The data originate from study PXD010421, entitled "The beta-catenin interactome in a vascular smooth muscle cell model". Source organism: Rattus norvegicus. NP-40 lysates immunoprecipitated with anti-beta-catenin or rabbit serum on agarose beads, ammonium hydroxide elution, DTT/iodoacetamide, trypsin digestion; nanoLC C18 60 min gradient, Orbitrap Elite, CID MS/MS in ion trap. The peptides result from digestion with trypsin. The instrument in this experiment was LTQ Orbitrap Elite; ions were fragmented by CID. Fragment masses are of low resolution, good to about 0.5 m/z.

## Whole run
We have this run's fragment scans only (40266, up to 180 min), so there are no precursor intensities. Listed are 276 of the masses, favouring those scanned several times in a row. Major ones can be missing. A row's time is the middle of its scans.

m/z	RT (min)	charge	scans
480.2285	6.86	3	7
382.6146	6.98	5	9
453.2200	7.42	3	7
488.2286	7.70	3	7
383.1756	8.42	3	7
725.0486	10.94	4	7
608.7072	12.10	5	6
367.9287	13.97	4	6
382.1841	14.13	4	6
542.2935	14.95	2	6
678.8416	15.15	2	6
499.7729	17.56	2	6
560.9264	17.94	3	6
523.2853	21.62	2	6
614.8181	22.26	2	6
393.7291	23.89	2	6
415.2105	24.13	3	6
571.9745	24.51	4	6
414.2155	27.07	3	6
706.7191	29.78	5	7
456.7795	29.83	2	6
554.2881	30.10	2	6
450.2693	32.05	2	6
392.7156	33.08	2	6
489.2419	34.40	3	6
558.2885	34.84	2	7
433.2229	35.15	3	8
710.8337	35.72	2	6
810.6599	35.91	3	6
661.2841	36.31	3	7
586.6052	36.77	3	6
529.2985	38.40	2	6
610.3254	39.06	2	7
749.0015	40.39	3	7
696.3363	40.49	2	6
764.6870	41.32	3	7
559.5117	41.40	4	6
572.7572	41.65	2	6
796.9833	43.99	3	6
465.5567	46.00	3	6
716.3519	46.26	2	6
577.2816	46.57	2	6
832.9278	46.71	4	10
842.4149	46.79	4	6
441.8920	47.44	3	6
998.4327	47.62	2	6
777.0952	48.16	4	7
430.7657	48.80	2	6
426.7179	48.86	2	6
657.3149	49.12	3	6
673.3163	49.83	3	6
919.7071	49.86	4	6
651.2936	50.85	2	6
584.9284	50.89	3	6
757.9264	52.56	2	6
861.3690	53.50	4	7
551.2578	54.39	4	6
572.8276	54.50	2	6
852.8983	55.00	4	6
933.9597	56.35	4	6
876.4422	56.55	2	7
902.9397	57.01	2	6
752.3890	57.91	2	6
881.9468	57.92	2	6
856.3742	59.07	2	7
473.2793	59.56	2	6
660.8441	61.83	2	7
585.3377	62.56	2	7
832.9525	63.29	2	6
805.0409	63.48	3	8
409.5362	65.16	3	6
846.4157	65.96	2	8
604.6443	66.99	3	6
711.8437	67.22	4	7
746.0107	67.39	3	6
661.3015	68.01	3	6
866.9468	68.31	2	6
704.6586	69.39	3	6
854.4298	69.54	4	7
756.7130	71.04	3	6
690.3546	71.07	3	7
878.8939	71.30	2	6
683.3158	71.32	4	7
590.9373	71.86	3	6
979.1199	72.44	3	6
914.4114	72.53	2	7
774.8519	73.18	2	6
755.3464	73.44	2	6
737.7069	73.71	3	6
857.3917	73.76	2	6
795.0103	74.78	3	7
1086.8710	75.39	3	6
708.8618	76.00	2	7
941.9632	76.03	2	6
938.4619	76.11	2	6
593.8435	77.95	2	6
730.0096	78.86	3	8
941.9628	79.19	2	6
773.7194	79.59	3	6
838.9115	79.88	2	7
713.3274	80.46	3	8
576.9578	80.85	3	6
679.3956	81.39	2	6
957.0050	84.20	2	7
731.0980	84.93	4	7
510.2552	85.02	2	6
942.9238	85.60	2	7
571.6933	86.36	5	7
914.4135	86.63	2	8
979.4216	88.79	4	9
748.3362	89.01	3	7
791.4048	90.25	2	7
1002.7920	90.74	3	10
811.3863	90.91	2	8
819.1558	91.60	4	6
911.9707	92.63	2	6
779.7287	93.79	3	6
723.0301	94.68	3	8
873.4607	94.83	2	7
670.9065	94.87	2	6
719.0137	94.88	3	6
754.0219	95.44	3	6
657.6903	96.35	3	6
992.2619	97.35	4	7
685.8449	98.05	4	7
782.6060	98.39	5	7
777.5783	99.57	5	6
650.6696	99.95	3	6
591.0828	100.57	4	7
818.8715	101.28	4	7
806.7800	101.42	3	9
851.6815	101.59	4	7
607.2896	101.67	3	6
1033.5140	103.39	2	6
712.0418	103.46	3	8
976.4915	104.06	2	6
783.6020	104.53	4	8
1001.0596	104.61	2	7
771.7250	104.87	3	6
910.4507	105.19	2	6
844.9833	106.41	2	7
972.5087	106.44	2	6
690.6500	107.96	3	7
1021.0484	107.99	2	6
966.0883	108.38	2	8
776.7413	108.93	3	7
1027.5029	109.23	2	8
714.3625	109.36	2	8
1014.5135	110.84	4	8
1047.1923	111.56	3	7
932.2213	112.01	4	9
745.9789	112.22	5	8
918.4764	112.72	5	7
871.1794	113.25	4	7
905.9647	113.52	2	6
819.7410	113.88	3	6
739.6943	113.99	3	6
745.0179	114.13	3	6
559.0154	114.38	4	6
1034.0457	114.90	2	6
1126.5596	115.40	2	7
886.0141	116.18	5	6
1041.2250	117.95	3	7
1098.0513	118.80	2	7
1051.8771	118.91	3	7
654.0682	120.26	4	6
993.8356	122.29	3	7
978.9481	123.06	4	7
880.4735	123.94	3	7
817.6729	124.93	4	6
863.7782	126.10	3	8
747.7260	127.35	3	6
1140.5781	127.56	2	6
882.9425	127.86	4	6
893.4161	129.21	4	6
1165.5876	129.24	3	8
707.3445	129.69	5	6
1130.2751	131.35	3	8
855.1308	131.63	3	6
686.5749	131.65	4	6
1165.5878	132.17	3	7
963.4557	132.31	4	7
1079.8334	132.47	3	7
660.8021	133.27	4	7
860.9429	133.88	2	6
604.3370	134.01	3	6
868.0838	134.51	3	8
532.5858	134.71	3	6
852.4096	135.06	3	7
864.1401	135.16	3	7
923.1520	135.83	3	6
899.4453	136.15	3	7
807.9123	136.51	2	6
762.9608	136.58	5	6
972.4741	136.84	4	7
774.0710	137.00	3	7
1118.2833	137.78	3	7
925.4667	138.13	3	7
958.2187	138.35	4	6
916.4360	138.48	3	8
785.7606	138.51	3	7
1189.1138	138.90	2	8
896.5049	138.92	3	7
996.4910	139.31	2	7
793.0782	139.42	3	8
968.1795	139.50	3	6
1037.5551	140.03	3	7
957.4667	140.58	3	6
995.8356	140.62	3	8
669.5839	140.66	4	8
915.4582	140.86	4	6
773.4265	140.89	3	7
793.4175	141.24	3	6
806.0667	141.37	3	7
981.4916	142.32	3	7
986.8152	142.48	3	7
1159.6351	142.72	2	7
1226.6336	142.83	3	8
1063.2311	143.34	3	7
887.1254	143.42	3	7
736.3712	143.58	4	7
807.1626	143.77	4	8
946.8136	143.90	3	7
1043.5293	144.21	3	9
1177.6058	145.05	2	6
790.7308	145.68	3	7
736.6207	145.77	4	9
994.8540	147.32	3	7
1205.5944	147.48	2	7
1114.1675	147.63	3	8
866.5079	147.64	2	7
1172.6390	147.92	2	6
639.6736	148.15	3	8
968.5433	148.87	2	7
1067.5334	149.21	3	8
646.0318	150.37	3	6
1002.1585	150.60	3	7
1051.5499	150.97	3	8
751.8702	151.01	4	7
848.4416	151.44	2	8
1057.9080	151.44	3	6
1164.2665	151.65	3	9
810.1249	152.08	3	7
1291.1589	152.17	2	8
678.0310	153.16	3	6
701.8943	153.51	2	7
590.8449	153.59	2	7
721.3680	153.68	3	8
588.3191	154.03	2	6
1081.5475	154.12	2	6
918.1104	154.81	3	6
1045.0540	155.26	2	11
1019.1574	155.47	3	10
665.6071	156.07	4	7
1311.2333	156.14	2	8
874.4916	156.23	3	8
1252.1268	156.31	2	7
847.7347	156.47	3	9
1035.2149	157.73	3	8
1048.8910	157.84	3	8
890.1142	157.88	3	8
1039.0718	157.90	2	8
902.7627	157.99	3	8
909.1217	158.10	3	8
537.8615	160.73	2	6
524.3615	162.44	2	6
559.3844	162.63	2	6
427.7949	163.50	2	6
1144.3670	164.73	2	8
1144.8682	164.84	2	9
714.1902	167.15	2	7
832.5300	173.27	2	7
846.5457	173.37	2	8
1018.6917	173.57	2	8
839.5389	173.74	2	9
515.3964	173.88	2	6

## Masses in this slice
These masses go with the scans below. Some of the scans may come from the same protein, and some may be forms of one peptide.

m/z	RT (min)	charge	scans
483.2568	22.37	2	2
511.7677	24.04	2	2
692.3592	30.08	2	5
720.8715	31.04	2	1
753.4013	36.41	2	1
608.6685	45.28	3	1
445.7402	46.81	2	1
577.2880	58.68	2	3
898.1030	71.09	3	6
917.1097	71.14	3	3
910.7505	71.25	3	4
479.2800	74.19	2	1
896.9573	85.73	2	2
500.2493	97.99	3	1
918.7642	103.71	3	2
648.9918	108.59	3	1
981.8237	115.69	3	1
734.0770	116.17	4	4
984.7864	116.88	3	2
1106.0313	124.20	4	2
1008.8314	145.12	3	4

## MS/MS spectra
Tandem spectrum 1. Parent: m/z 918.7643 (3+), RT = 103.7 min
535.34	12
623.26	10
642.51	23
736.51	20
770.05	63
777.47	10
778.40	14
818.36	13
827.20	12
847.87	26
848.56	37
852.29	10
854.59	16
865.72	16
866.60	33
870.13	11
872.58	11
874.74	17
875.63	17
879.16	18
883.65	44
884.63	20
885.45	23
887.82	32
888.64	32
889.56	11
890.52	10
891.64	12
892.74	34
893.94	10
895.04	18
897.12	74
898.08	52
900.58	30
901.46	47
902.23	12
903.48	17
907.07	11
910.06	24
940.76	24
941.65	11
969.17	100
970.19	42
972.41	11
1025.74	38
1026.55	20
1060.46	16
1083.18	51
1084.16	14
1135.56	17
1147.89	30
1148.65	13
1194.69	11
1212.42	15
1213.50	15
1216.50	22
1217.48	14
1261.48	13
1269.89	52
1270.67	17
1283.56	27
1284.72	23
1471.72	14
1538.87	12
Annotated peaks:
ion	m/z
y5	623.26
y7 +FD	885.45
y11	1283.56
y11²⁺	642.51
y14 +PSA	1538.87
y14²⁺	770.05
y15²⁺ +R	847.87
y16²⁺ +A	883.65
y17²⁺ +N	940.76
y18²⁺ +G	969.17
y19²⁺ +L	1025.74
y20²⁺ +D	1083.18
y21²⁺ +E	1147.89
y22²⁺ +E	1212.42
y23²⁺ +D	1269.89
b7	818.36
b10 +GNA	1060.46
b11 +R	1216.50
b14 +PSA	1471.72
b14²⁺	736.51
b17²⁺ +PST	879.16
b9-NH3	972.41
b11 isotope	1217.48
y11 isotope	1284.72
Best match: SEDEEDLGNARPSAPSTLFDFLESK (firm)
Protein: Tudor domain-containing protein 3 (Tdrd3, Q66HC1)

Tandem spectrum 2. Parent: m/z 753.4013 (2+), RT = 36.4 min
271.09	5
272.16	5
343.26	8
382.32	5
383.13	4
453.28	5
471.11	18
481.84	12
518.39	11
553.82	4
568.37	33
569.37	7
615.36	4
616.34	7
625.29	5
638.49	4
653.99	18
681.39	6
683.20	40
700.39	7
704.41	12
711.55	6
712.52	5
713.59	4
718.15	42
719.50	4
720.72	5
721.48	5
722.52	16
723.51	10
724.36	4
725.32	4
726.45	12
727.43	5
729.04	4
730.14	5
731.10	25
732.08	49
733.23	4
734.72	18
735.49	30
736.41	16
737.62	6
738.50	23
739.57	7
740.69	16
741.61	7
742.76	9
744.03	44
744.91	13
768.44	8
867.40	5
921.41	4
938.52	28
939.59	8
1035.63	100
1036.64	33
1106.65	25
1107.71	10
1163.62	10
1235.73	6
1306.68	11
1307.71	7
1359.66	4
Annotated peaks:
ion	m/z
y3 +PVK	343.26
y5 +PQ	568.37
y6 +L	681.39
y7 +G	738.50
y8 +E	867.40
y10 +PA	1035.63
y10²⁺	518.39
y11 +A	1106.65
y11²⁺	553.82
y12 +E	1235.73
y13 +A	1306.68
y13²⁺	653.99
y14²⁺ +Q	718.15
b3 +AQA	271.09
b5 +EA	471.11
b8 +PAE	768.44
b12	1163.62
b14 +PV	1359.66
y7-NH3	721.48
b4-H2O	382.32
y9 or b10	938.52
parent-H2O²⁺	744.03
y5 isotope	569.37
y7 isotope	739.57
y10 isotope	1036.64
y11 isotope	1107.71
y13 isotope	1307.71
Best match: AQAEAPAEGLPQPVK (firm)
Protein: Nucleolar protein 6 (Nol6, A0A0G2QC27)

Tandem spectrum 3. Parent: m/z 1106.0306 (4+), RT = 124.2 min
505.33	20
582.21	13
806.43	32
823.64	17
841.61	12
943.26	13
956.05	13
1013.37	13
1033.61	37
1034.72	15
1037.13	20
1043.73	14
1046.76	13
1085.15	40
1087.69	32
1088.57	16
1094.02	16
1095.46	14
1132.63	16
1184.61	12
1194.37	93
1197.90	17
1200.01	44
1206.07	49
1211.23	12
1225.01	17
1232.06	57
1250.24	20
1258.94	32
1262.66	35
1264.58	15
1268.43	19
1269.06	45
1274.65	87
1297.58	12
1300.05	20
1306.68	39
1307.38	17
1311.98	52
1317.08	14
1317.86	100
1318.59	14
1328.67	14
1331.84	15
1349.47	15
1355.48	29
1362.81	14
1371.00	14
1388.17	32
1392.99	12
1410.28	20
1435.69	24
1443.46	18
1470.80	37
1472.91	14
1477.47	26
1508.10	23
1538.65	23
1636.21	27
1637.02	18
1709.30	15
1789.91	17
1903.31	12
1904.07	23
Annotated peaks:
ion	m/z
y4	505.33
y6 +WD	806.43
y8 +NI	1033.61
y9 +V	1132.63
y13	1538.65
y19²⁺	1037.13
y20²⁺ +N	1094.02
y31²⁺	1709.30
y32³⁺ +Y	1194.37
y33³⁺ +I	1232.06
y34³⁺ +Q	1274.65
b7	841.61
b21²⁺	1225.01
b33³⁺	1206.07
y10-NH3	1262.66
y20-H2O²⁺	1085.15
b5-H2O	582.21
b11-NH3	1297.58
y8 isotope	1034.72
Best match: ENNIEQIYPVNAISFHNIHNTFATGGSDGFVNIWDPFNK selected as M+1 (speculative); alternatively ENNIEQIYPVN(+0.98)AISFHNIHNTFATGGSDGFVNIWDPFNK (speculative); alternatively ENNIEQIYPVNAISFHN(+0.98)IHNTFATGGSDGFVNIWDPFNK (speculative); alternatively ENNIEQIYPVNAISFHNIHN(+0.98)TFATGGSDGFVNIWDPFNK (speculative)
Protein: BUB3 mitotic checkpoint protein (Bub3, A0A8I5ZYB5), if the peptide is right

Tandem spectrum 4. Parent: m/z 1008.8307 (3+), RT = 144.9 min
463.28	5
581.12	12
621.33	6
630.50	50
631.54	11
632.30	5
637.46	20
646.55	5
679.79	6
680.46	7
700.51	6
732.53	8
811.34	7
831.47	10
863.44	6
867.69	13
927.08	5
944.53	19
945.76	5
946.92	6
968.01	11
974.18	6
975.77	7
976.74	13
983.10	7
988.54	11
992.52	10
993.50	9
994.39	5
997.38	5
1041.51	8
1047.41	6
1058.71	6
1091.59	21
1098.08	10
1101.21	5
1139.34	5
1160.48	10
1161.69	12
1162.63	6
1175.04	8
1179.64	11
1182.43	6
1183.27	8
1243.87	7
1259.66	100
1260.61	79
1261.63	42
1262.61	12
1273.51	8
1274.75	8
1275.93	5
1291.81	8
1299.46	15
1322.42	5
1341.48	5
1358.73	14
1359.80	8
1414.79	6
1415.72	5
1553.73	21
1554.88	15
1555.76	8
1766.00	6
Annotated peaks:
ion	m/z
y5	700.51
y6 +Y	863.44
y7 +E	992.52
y10 +PGL	1259.66
y10²⁺	630.50
y11 +V	1358.73
y14²⁺ +FDI	867.69
y17²⁺ +FSI	1041.51
y19²⁺ +QL	1161.69
y22²⁺ +TEE	1341.48
y23²⁺ +F	1414.79
b7	831.47
b8 +L	944.53
b9 +F	1091.59
b11 +SI	1291.81
b13 +FD	1553.73
b15 +IV	1766.00
b11-NH3	1274.75
y10 isotope	1260.61
b11-NH3 isotope	1275.93
y11 isotope	1359.80
b13 isotope	1554.88
Best match: VPFTEEQLFSIFDIVPGLEYC(+57.02)EVHR (firm)
Protein: RNA-binding protein 45 (Rbm45, Q8CFD1)

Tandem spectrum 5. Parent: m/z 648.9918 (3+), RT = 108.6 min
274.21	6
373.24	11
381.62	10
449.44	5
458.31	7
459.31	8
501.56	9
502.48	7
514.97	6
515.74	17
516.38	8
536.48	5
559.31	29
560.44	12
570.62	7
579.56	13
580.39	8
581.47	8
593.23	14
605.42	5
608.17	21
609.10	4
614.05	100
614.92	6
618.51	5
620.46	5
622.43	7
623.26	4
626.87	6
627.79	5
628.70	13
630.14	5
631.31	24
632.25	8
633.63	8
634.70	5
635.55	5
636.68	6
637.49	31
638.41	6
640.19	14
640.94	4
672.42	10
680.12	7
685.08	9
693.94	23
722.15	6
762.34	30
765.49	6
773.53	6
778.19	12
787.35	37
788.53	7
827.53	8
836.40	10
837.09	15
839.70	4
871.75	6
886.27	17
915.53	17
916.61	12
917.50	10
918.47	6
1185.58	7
Annotated peaks:
ion	m/z
y2 +VR	274.21
y3 +V	373.24
y4 +W	559.31
y5 +I	672.42
y6 +D	787.35
y7 +Q	915.53
y7²⁺	458.31
y8²⁺ +I	514.97
b8²⁺	459.31
b9²⁺ +I	515.74
b10²⁺ +Q	579.56
b11²⁺ +D	637.49
b12²⁺ +I	693.94
b14²⁺ +WV	836.40
b15²⁺ +V	886.27
y4 isotope	560.44
y6 isotope	788.53
y7 isotope	916.61
Best match: EHFSPFGDIQDIWVVR (firm)
Protein: RNA-binding protein 45 (Rbm45, Q8CFD1)

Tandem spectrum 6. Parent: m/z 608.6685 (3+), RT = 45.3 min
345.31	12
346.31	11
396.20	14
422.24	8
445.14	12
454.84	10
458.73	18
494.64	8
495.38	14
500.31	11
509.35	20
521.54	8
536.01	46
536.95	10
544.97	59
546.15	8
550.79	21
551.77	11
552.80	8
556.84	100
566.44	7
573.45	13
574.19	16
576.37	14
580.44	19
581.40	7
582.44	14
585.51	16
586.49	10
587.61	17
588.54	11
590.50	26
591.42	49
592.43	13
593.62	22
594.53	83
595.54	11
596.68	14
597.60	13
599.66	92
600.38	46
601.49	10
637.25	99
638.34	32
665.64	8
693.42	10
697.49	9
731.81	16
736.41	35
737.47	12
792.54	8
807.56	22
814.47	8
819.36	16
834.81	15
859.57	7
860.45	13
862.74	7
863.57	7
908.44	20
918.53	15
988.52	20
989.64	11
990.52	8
Annotated peaks:
ion	m/z
y5	637.25
y6 +V	736.41
y7 +A	807.56
y8 +T	908.44
y13²⁺	665.64
y16²⁺ +PIK	834.81
y16³⁺	556.84
b5	495.38
b10²⁺	458.73
b11²⁺ +T	509.35
b12²⁺ +A	544.97
b13²⁺ +V	594.53
b12-H2O²⁺	536.01
y5 isotope	638.34
y6 isotope	737.47
Best match: VGPIKPAGPVTAVPYDDK (firm)
Protein: Tudor domain-containing protein 3 (Tdrd3, Q66HC1)

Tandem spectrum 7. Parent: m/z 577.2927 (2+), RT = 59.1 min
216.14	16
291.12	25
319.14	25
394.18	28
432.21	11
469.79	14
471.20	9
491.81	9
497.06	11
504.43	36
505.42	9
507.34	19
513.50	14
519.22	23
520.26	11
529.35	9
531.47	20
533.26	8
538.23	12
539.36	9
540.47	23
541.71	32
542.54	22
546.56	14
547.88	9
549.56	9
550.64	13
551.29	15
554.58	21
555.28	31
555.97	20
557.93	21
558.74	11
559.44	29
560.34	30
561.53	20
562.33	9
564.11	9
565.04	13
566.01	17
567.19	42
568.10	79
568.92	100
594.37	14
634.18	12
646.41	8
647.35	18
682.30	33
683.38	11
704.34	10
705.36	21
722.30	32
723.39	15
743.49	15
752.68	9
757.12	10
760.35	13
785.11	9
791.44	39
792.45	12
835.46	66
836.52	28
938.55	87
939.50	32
Annotated peaks:
ion	m/z
y4	594.37
y5 +Q	722.30
y6 +I	835.46
y7²⁺ +F	491.81
b2 +(+57.02)-NF	319.14
b3 +I	432.21
b4 +Q	560.34
b7²⁺ +YFH	504.43
a2	291.12
b5-H2O or y5-NH3	705.36
parent-H2O²⁺	568.10
y6 isotope	836.52
Best match: (+57.02)-NFIQYFHK (fair)
Protein: Eukaryotic translation initiation factor 3 subunit L (Eif3l, A0A8I5ZLD0), if the peptide is right

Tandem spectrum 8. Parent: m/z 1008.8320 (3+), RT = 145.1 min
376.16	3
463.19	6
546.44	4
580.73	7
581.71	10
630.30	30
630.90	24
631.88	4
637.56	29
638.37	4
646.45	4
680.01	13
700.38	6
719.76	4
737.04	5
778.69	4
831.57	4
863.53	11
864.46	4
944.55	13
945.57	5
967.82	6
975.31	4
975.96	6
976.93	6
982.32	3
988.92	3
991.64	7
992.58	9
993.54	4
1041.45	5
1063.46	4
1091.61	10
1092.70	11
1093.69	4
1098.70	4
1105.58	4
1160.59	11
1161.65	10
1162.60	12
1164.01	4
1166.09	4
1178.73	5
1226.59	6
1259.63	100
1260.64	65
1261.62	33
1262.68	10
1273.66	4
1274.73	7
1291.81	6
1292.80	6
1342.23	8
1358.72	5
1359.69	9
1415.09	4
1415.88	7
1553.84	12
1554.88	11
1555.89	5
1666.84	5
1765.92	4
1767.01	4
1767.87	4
The same precursor as scan 4 and at about the same time. Recurring here: scan 4's b13, b15, y5, y6, y7, y10, y10²⁺ and y11.
Annotated peaks:
ion	m/z
y5	700.38
y6 +Y	863.53
y7 +E	992.58
y8 +L	1105.58
y9 +G	1162.60
y9²⁺	581.71
y10 +P	1259.63
y10²⁺	630.30
y11 +V	1358.72
y11²⁺	680.01
y16²⁺	967.82
b7	831.57
b8 +L	944.55
b9 +F	1091.61
b10 +S	1178.73
b11 +I	1291.81
b13 +FD	1553.84
b14 +I	1666.84
b15 +V	1765.92
b10-H2O	1160.59
b11-H2O	1273.66
b11-NH3	1274.73
y6 isotope	864.46
b8 isotope	945.57
y7 isotope	993.54
y10 isotope	1260.64
b11 isotope	1292.80
b13 isotope	1554.88
b15 isotope	1767.01
Best match: VPFTEEQLFSIFDIVPGLEYC(+57.02)EVHR (firm)
Protein: RNA-binding protein 45 (Rbm45, Q8CFD1)

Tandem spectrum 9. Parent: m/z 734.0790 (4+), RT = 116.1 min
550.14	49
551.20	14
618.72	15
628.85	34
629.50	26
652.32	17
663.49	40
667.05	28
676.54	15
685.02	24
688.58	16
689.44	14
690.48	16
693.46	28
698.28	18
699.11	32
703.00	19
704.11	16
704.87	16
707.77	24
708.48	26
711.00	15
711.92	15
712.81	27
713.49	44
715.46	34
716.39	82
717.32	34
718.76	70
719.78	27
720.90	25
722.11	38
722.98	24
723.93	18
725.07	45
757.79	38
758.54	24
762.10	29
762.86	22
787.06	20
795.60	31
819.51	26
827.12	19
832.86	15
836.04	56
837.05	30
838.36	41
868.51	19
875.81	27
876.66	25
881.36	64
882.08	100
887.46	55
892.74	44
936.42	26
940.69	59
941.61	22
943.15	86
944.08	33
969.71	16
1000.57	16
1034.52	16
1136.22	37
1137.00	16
Annotated peaks: -
Best match: none found

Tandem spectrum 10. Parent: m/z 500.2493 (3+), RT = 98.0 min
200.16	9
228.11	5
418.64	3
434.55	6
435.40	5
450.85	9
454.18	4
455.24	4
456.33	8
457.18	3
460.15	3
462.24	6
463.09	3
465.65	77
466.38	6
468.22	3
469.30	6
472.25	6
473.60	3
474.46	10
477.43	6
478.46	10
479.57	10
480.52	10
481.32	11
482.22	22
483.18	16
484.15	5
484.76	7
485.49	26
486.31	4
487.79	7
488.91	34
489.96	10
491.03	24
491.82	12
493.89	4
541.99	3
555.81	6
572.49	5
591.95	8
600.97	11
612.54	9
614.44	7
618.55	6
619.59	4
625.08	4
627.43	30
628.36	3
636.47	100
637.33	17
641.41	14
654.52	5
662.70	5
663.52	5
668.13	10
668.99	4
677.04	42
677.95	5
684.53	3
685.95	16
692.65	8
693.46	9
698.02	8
Annotated peaks: -
Best match: unknown

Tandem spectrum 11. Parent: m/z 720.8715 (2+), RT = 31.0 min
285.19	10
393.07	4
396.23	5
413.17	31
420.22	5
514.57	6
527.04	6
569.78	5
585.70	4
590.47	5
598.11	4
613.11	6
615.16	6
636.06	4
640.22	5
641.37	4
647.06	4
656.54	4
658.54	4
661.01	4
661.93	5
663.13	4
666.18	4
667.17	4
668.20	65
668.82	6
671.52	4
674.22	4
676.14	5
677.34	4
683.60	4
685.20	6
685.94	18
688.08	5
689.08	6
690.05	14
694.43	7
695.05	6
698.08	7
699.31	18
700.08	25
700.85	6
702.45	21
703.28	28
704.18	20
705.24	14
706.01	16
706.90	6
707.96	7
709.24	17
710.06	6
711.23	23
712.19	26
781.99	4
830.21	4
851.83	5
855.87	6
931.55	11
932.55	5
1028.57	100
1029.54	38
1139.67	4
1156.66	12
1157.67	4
Annotated peaks:
ion	m/z
y4	420.22
y9	931.55
y10 +P	1028.57
y11 +Q	1156.66
b2 +(+57.02)-LN	285.19
b3 +Q	413.17
y11-NH3	1139.67
b3-NH3	396.23
parent-H2O²⁺	712.19
y9 isotope	932.55
y10 isotope	1029.54
y11 isotope	1157.67
Best match: (+57.02)-LNQPPEDGISSVK (fair)
Protein: BUB3 mitotic checkpoint protein (Bub3, A0A8I5ZYB5), if the peptide is right

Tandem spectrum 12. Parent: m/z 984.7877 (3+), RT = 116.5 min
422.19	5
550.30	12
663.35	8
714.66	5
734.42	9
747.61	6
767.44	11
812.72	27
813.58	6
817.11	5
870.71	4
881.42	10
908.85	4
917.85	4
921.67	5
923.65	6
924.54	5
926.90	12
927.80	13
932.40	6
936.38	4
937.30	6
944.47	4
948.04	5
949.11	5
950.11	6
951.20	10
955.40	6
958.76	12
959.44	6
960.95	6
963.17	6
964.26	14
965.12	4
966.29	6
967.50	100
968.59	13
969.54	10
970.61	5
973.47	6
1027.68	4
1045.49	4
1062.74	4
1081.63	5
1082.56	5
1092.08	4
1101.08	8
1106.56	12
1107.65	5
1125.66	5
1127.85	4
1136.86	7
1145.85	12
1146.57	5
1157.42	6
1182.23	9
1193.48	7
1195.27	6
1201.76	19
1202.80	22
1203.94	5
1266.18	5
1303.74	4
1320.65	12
Annotated peaks:
ion	m/z
y3 +C(+57.02)SR	422.19
y4 +Q	550.30
y5 +I	663.35
y6 +A	734.42
y7 +F	881.42
y9 +LS	1081.63
y14²⁺	817.11
b9	1106.56
b11 +TI	1320.65
b20²⁺	1145.85
b22²⁺ +IQ	1266.18
b11-NH3	1303.74
b19-H2O²⁺	1101.08
b16-H2O²⁺ or b16-NH3²⁺	927.80
b9 isotope	1107.65
Best match: (+57.02)-YKDEDGDLITIFDSSDLSFAIQC(+57.02)SR (speculative)
Protein: RCG52996, isoform CRA_a (Tfg, Q6AYR1), if the peptide is right

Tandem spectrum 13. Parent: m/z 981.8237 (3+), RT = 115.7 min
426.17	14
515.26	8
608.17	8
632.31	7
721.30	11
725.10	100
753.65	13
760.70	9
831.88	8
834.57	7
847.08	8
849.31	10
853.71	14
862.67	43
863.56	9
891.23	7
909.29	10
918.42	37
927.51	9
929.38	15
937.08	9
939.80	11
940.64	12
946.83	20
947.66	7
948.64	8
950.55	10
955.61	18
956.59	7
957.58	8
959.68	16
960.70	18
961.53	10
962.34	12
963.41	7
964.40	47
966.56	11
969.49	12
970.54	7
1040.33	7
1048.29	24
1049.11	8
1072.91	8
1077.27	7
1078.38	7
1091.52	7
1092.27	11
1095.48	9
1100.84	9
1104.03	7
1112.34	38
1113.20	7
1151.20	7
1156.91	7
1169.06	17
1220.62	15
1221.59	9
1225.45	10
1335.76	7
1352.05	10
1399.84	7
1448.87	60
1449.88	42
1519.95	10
Annotated peaks:
ion	m/z
y5	632.31
y12	1399.84
y15²⁺ +PNL	862.67
y18²⁺ +QNE	1048.29
y19²⁺ +Q	1112.34
y20²⁺ +L	1169.06
y21²⁺ +L	1225.45
b5	608.17
b6 +L	721.30
b7 +Q	849.31
b9 +QN	1091.52
b10 +E	1220.62
b20²⁺	1156.91
y8-NH3	969.49
b10 isotope	1221.59
Best match: DSEYLLQQNEPNLGLDQQLLEDLQK (good)
Protein: ATP-dependent DNA/RNA helicase DHX36 (Dhx36, D4A2Z8)

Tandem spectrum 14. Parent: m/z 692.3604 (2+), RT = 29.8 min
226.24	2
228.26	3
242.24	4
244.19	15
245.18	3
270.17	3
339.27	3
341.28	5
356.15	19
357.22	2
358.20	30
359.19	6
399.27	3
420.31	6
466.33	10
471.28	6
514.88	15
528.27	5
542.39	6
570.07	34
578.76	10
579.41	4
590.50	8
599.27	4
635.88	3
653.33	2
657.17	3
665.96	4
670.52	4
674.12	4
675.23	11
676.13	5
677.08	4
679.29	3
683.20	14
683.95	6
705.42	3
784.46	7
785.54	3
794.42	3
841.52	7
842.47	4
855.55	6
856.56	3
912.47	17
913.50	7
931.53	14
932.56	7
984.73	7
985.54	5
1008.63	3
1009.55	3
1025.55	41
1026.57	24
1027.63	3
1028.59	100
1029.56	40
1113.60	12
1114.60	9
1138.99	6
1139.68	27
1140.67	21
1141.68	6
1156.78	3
Annotated peaks:
ion	m/z
y4	420.31
y6 +GI	590.50
y7 +D	705.42
y9 +PE	931.53
y9²⁺	466.33
y10 +P	1028.59
y10²⁺	514.88
y11²⁺ +Q	578.76
y12²⁺ +N	635.88
b3 +LNQ	356.15
b6 +PPE	679.29
b7 +D	794.42
y11-NH3	1139.68
y11-H2O²⁺	570.07
b3-NH3	339.27
parent-H2O²⁺	683.20
b3 isotope	357.22
y9 isotope	932.56
y10 isotope	1029.56
y11-NH3 isotope	1140.67
Best match: LNQPPEDGISSVK (firm)
Protein: BUB3 mitotic checkpoint protein (Bub3, A0A8I5ZYB5)

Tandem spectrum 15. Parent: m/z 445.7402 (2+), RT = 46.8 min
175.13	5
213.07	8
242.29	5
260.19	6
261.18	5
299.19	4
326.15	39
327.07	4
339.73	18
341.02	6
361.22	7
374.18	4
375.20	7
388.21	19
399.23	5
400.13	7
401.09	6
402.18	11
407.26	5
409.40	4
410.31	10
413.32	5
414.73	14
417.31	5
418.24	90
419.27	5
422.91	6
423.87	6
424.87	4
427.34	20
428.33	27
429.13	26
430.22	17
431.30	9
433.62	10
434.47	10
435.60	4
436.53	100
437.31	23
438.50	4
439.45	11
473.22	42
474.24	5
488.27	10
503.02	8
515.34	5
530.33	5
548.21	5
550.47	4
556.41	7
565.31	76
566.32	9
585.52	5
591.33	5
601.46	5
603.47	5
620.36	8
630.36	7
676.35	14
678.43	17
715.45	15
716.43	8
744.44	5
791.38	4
Annotated peaks:
ion	m/z
y1 +R	175.13
y3 +SV	361.22
y4 +G	418.24
y5 +F	565.31
y6 +L	678.43
y6²⁺	339.73
y7²⁺ +P	388.21
b2 +DP	213.07
b3 +L	326.15
b4 +F	473.22
b5 +G	530.33
y4-H2O	400.13
parent-H2O²⁺	436.53
y4 isotope	419.27
b4 isotope	474.24
y5 isotope	566.32
Best match: DPLFGSVR (firm)
Protein: Nucleolar protein 6 (Nol6, A0A0G2QC27)

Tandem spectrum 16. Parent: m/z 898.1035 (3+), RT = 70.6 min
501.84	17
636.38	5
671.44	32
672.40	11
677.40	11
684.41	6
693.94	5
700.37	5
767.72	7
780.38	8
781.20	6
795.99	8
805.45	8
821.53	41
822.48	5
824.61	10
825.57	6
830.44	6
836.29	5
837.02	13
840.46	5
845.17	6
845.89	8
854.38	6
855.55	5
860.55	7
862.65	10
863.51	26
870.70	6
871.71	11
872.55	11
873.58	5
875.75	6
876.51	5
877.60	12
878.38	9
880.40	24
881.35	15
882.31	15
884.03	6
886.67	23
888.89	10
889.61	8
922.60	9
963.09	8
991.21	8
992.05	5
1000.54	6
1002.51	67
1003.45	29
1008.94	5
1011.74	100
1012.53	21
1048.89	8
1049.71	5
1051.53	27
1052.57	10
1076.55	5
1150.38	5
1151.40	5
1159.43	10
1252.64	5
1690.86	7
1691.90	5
Annotated peaks:
ion	m/z
y9	1002.51
y9²⁺	501.84
y16²⁺	821.53
y19²⁺ +PGE	963.09
y20²⁺ +P	1011.74
b6	671.44
b9 +PPG	922.60
b10 +E	1051.53
b17	1690.86
b17²⁺	845.89
b17-H2O²⁺	837.02
b6 isotope	672.40
y9 isotope	1003.45
b10 isotope	1052.57
b17 isotope	1691.90
Best match: LLDSLEPPGEPGPSTSIPENDTVDGR (tentative)
Protein: RCG52996, isoform CRA_a (Tfg, Q6AYR1), if the peptide is right

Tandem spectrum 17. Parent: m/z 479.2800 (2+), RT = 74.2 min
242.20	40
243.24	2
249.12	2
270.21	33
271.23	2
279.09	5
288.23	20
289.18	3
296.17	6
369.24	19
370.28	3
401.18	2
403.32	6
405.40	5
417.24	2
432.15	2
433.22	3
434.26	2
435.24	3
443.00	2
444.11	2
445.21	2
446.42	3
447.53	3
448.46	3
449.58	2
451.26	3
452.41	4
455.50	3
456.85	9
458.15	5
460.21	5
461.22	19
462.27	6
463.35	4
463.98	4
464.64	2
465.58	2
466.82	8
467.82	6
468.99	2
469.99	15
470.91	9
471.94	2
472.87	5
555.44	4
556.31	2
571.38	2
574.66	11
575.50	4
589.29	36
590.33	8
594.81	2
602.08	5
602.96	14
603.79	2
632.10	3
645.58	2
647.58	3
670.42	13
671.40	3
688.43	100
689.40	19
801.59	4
Annotated peaks:
ion	m/z
y2 +LR	288.23
y3 +D	403.32
y4 +W	589.29
y5 +V	688.43
b2 +(+57.02)-VL	270.21
b3 +V	369.24
b4 +W	555.44
b5 +D	670.42
y4-H2O	571.38
a2	242.20
b3 isotope	370.28
b4 isotope	556.31
y4 isotope	590.33
y5 isotope	689.40
Best match: (+57.02)-VLVWDLR (good)
Protein: BUB3 mitotic checkpoint protein (Bub3, A0A8I5ZYB5)

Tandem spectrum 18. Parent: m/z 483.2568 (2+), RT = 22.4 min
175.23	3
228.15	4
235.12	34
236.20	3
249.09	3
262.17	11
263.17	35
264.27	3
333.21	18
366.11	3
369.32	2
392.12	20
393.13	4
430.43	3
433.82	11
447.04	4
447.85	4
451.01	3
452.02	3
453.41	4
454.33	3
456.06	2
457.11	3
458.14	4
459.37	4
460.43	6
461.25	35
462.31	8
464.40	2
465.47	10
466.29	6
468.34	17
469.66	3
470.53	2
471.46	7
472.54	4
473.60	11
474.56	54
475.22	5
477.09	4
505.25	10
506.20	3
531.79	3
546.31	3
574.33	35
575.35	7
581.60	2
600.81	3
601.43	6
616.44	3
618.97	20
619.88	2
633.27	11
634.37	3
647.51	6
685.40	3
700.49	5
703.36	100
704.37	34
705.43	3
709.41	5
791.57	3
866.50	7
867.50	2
Annotated peaks:
ion	m/z
y1 +R	175.23
y2 +S	262.17
y3 +A	333.21
y4 +Q	461.25
y5 +L	574.33
y6 +E	703.36
y7 +Y	866.50
y7²⁺	433.82
b2 +VY	263.17
b3 +E	392.12
b4 +L	505.25
b5 +Q	633.27
y6-H2O	685.40
a2	235.12
parent-H2O²⁺	474.56
b3 isotope	393.13
y4 isotope	462.31
b4 isotope	506.20
y5 isotope	575.35
b5 isotope	634.37
y7 isotope	867.50
Best match: VYELQASR (firm)
Protein: Eukaryotic translation initiation factor 3 subunit L (Eif3l, A0A8I5ZLD0)

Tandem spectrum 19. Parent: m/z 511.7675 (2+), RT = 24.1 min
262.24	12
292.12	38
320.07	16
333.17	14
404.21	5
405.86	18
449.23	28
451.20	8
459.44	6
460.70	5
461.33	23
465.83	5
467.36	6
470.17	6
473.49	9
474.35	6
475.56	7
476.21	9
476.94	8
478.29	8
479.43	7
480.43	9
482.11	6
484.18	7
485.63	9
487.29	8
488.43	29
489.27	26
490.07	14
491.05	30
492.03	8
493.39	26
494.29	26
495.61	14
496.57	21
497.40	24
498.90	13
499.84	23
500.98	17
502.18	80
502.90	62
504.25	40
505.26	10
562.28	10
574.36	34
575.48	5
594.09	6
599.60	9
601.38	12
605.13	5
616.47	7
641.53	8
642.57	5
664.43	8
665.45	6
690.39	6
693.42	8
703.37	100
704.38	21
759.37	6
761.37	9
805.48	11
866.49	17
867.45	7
Relative to scan 18, this peptide measures about 57.02 Da heavier. Recurring here: scan 18's y2, y3, y4, y5, y6 and y7. Moved by the same mass: that scan's b2 to 320.07, b3 to 449.23, b4 to 562.28, b5 to 690.39.
Annotated peaks:
ion	m/z
y2 +SR	262.24
y3 +A	333.17
y4 +Q	461.33
y5 +L	574.36
y6 +E	703.37
y7 +Y	866.49
b2 +(+57.02)-VY	320.07
b3 +E	449.23
b4 +L	562.28
b5 +Q	690.39
b6 +A	761.37
a2	292.12
parent-H2O²⁺	502.90
y5 isotope	575.48
y6 isotope	704.38
y7 isotope	867.45
Best match: (+57.02)-VYELQASR (good)
Protein: Eukaryotic translation initiation factor 3 subunit L (Eif3l, A0A8I5ZLD0)

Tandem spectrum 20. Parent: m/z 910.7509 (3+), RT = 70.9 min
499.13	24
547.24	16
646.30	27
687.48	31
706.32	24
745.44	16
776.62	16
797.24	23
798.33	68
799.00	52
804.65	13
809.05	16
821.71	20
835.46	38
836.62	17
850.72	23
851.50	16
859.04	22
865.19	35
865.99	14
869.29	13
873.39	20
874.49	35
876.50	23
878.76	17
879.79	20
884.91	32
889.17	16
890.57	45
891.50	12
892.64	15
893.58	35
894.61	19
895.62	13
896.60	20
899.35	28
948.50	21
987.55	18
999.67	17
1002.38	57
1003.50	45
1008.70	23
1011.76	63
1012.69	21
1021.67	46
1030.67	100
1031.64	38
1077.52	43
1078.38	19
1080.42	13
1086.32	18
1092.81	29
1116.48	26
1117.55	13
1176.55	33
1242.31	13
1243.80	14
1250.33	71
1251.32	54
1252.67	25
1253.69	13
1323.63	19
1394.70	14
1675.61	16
Annotated peaks:
ion	m/z
y5	547.24
y9	1002.38
y16²⁺	821.71
y20²⁺	1030.67
y24²⁺	1252.67
b17²⁺	865.19
b21²⁺	1092.81
b24²⁺ +TVD	1250.33
y9 isotope	1003.50
Best match: LLDSLEPPGEPGPSTSIPENDTVDGR plus a calcium ion in place of two protons (+37.947 Da), site not determined (tentative)
Protein: RCG52996, isoform CRA_a (Tfg, Q6AYR1), if the peptide is right

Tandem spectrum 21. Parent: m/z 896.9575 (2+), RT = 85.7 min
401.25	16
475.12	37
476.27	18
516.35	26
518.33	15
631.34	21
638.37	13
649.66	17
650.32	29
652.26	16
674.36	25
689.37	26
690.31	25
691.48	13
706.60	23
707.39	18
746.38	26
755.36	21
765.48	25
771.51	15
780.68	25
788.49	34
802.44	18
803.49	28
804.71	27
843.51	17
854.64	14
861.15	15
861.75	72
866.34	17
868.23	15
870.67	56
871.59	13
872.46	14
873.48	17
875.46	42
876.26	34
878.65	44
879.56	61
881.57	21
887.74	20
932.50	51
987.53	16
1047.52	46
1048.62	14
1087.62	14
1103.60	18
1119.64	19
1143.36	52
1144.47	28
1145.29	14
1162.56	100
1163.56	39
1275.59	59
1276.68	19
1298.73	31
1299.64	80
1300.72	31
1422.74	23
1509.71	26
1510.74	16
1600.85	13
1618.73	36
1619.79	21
Annotated peaks:
ion	m/z
y3 +LIR	401.25
y4 +D	516.35
y6 +SA	674.36
y7 +N	788.49
y8 +S	875.46
y9 +G	932.50
y10 +D	1047.52
y11 +D	1162.56
y12 +L	1275.59
y12²⁺	638.37
y13 +F	1422.74
y14 +S	1509.71
y14²⁺	755.36
b5	518.33
b6 +L	631.34
b7 +D	746.38
b11	1119.64
b16	1618.73
y7-NH3	771.51
b8-H2O	843.51
b10-H2O	987.53
b16-H2O	1600.85
y10 isotope	1048.62
y11 isotope	1163.56
y12 isotope	1276.68
y14 isotope	1510.74
b16 isotope	1619.79
Best match: IAVSFLDDGSNSADLIR (firm)
Protein: RNA-binding protein 45 (Rbm45, Q8CFD1)

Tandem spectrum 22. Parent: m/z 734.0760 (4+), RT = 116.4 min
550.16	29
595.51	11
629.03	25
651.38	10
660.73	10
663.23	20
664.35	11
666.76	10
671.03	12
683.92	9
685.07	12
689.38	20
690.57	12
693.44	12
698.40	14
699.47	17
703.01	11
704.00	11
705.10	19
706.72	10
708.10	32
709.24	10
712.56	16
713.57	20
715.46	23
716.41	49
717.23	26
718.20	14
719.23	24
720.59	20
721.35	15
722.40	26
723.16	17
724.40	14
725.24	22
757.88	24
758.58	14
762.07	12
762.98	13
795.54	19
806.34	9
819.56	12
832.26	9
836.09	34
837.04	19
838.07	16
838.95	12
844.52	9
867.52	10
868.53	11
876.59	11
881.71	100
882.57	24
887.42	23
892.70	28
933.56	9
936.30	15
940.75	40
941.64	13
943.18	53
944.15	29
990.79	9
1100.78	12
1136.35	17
Annotated peaks: -
Best match: no confident match

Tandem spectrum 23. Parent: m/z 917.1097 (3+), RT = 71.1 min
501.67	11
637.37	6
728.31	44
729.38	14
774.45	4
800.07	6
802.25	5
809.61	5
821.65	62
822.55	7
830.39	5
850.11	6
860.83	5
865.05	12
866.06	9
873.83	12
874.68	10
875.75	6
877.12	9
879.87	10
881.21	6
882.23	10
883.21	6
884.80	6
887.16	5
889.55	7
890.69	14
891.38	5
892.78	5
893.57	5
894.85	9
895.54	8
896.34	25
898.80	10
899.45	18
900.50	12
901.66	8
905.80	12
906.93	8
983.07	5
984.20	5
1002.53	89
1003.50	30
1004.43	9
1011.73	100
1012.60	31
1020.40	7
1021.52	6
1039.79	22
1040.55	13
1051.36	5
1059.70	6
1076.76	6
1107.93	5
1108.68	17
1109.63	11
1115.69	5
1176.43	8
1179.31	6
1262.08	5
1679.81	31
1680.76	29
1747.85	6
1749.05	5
Annotated peaks:
ion	m/z
y9	1002.53
y9²⁺	501.67
y10 +I	1115.69
y16²⁺	821.65
y20²⁺	1011.73
y23²⁺ +SLE	1176.43
b6	728.31
b10	1108.68
b15²⁺	774.45
b17 +SI	1747.85
y17-H2O²⁺	877.12
b6 isotope	729.38
y9 isotope	1003.50
b10 isotope	1109.63
b17 isotope	1749.05
Best match: (+57.02)-LLDSLEPPGEPGPSTSIPENDTVDGR (speculative); alternatively LLDSLE(+57.02)PPGEPGPSTSIPENDTVDGR (speculative); alternatively LLD(+57.02)SLEPPGEPGPSTSIPENDTVDGR (speculative)
Protein: RCG52996, isoform CRA_a (Tfg, Q6AYR1), if the peptide is right

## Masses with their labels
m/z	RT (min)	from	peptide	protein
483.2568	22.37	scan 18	VYELQASR	Eif3l
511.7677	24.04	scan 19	(+57.02)-VYELQASR	Eif3l
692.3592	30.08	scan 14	LNQPPEDGISSVK	Bub3
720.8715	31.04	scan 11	(+57.02)-LNQPPEDGISSVK (uncertain)	Bub3, if the peptide is right
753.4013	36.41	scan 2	AQAEAPAEGLPQPVK	Nol6
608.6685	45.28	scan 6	VGPIKPAGPVTAVPYDDK	Tdrd3
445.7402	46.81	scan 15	DPLFGSVR	Nol6
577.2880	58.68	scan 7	(+57.02)-NFIQYFHK (uncertain)	Eif3l, if the peptide is right
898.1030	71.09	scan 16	LLDSLEPPGEPGPSTSIPENDTVDGR (uncertain)	Tfg, if the peptide is right
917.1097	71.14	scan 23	(+57.02)-LLDSLEPPGEPGPSTSIPENDTVDGR (only a guess)	Tfg, if the peptide is right
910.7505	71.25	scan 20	LLDSLEPPGEPGPSTSIPENDTVDGR plus a calcium ion in place of two protons (+37.947 Da), site not determined (only a guess)	Tfg, if the peptide is right
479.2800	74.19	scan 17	(+57.02)-VLVWDLR	Bub3
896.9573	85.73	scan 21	IAVSFLDDGSNSADLIR	Rbm45
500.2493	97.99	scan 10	not assigned	-
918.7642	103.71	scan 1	SEDEEDLGNARPSAPSTLFDFLESK	Tdrd3
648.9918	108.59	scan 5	EHFSPFGDIQDIWVVR	Rbm45
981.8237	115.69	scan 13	DSEYLLQQNEPNLGLDQQLLEDLQK	Dhx36
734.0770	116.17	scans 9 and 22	not assigned	-
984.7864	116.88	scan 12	(+57.02)-YKDEDGDLITIFDSSDLSFAIQC(+57.02)SR (only a guess)	Tfg, if the peptide is right
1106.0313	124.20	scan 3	ENNIEQIYPVNAISFHNIHNTFATGGSDGFVNIWDPFNK selected as M+1 (only a guess)	Bub3, if the peptide is right
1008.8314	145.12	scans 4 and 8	VPFTEEQLFSIFDIVPGLEYC(+57.02)EVHR	Rbm45

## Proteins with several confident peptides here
- Scans 1 and 6: 2 peptides of Tudor domain-containing protein 3 (Tdrd3, Q66HC1). These scans cover residues 256-280 and 507-524 of its 651 residues.
- Scans 2 and 15: 2 peptides of Nucleolar protein 6 (Nol6, A0A0G2QC27). These scans cover residues 40-54 and 217-224 of its 1146 residues.
- Scans 4, 5, 8 and 21: 3 peptides of RNA-binding protein 45 (Rbm45, Q8CFD1). These scans cover residues 43-58, 256-280 and 317-333 of its 476 residues.
- Scans 14 and 17: 2 peptides of BUB3 mitotic checkpoint protein (Bub3, A0A8I5ZYB5). These scans cover residues 9-21 and 159-165 of its 343 residues. Scans 3 and 11 may belong here too.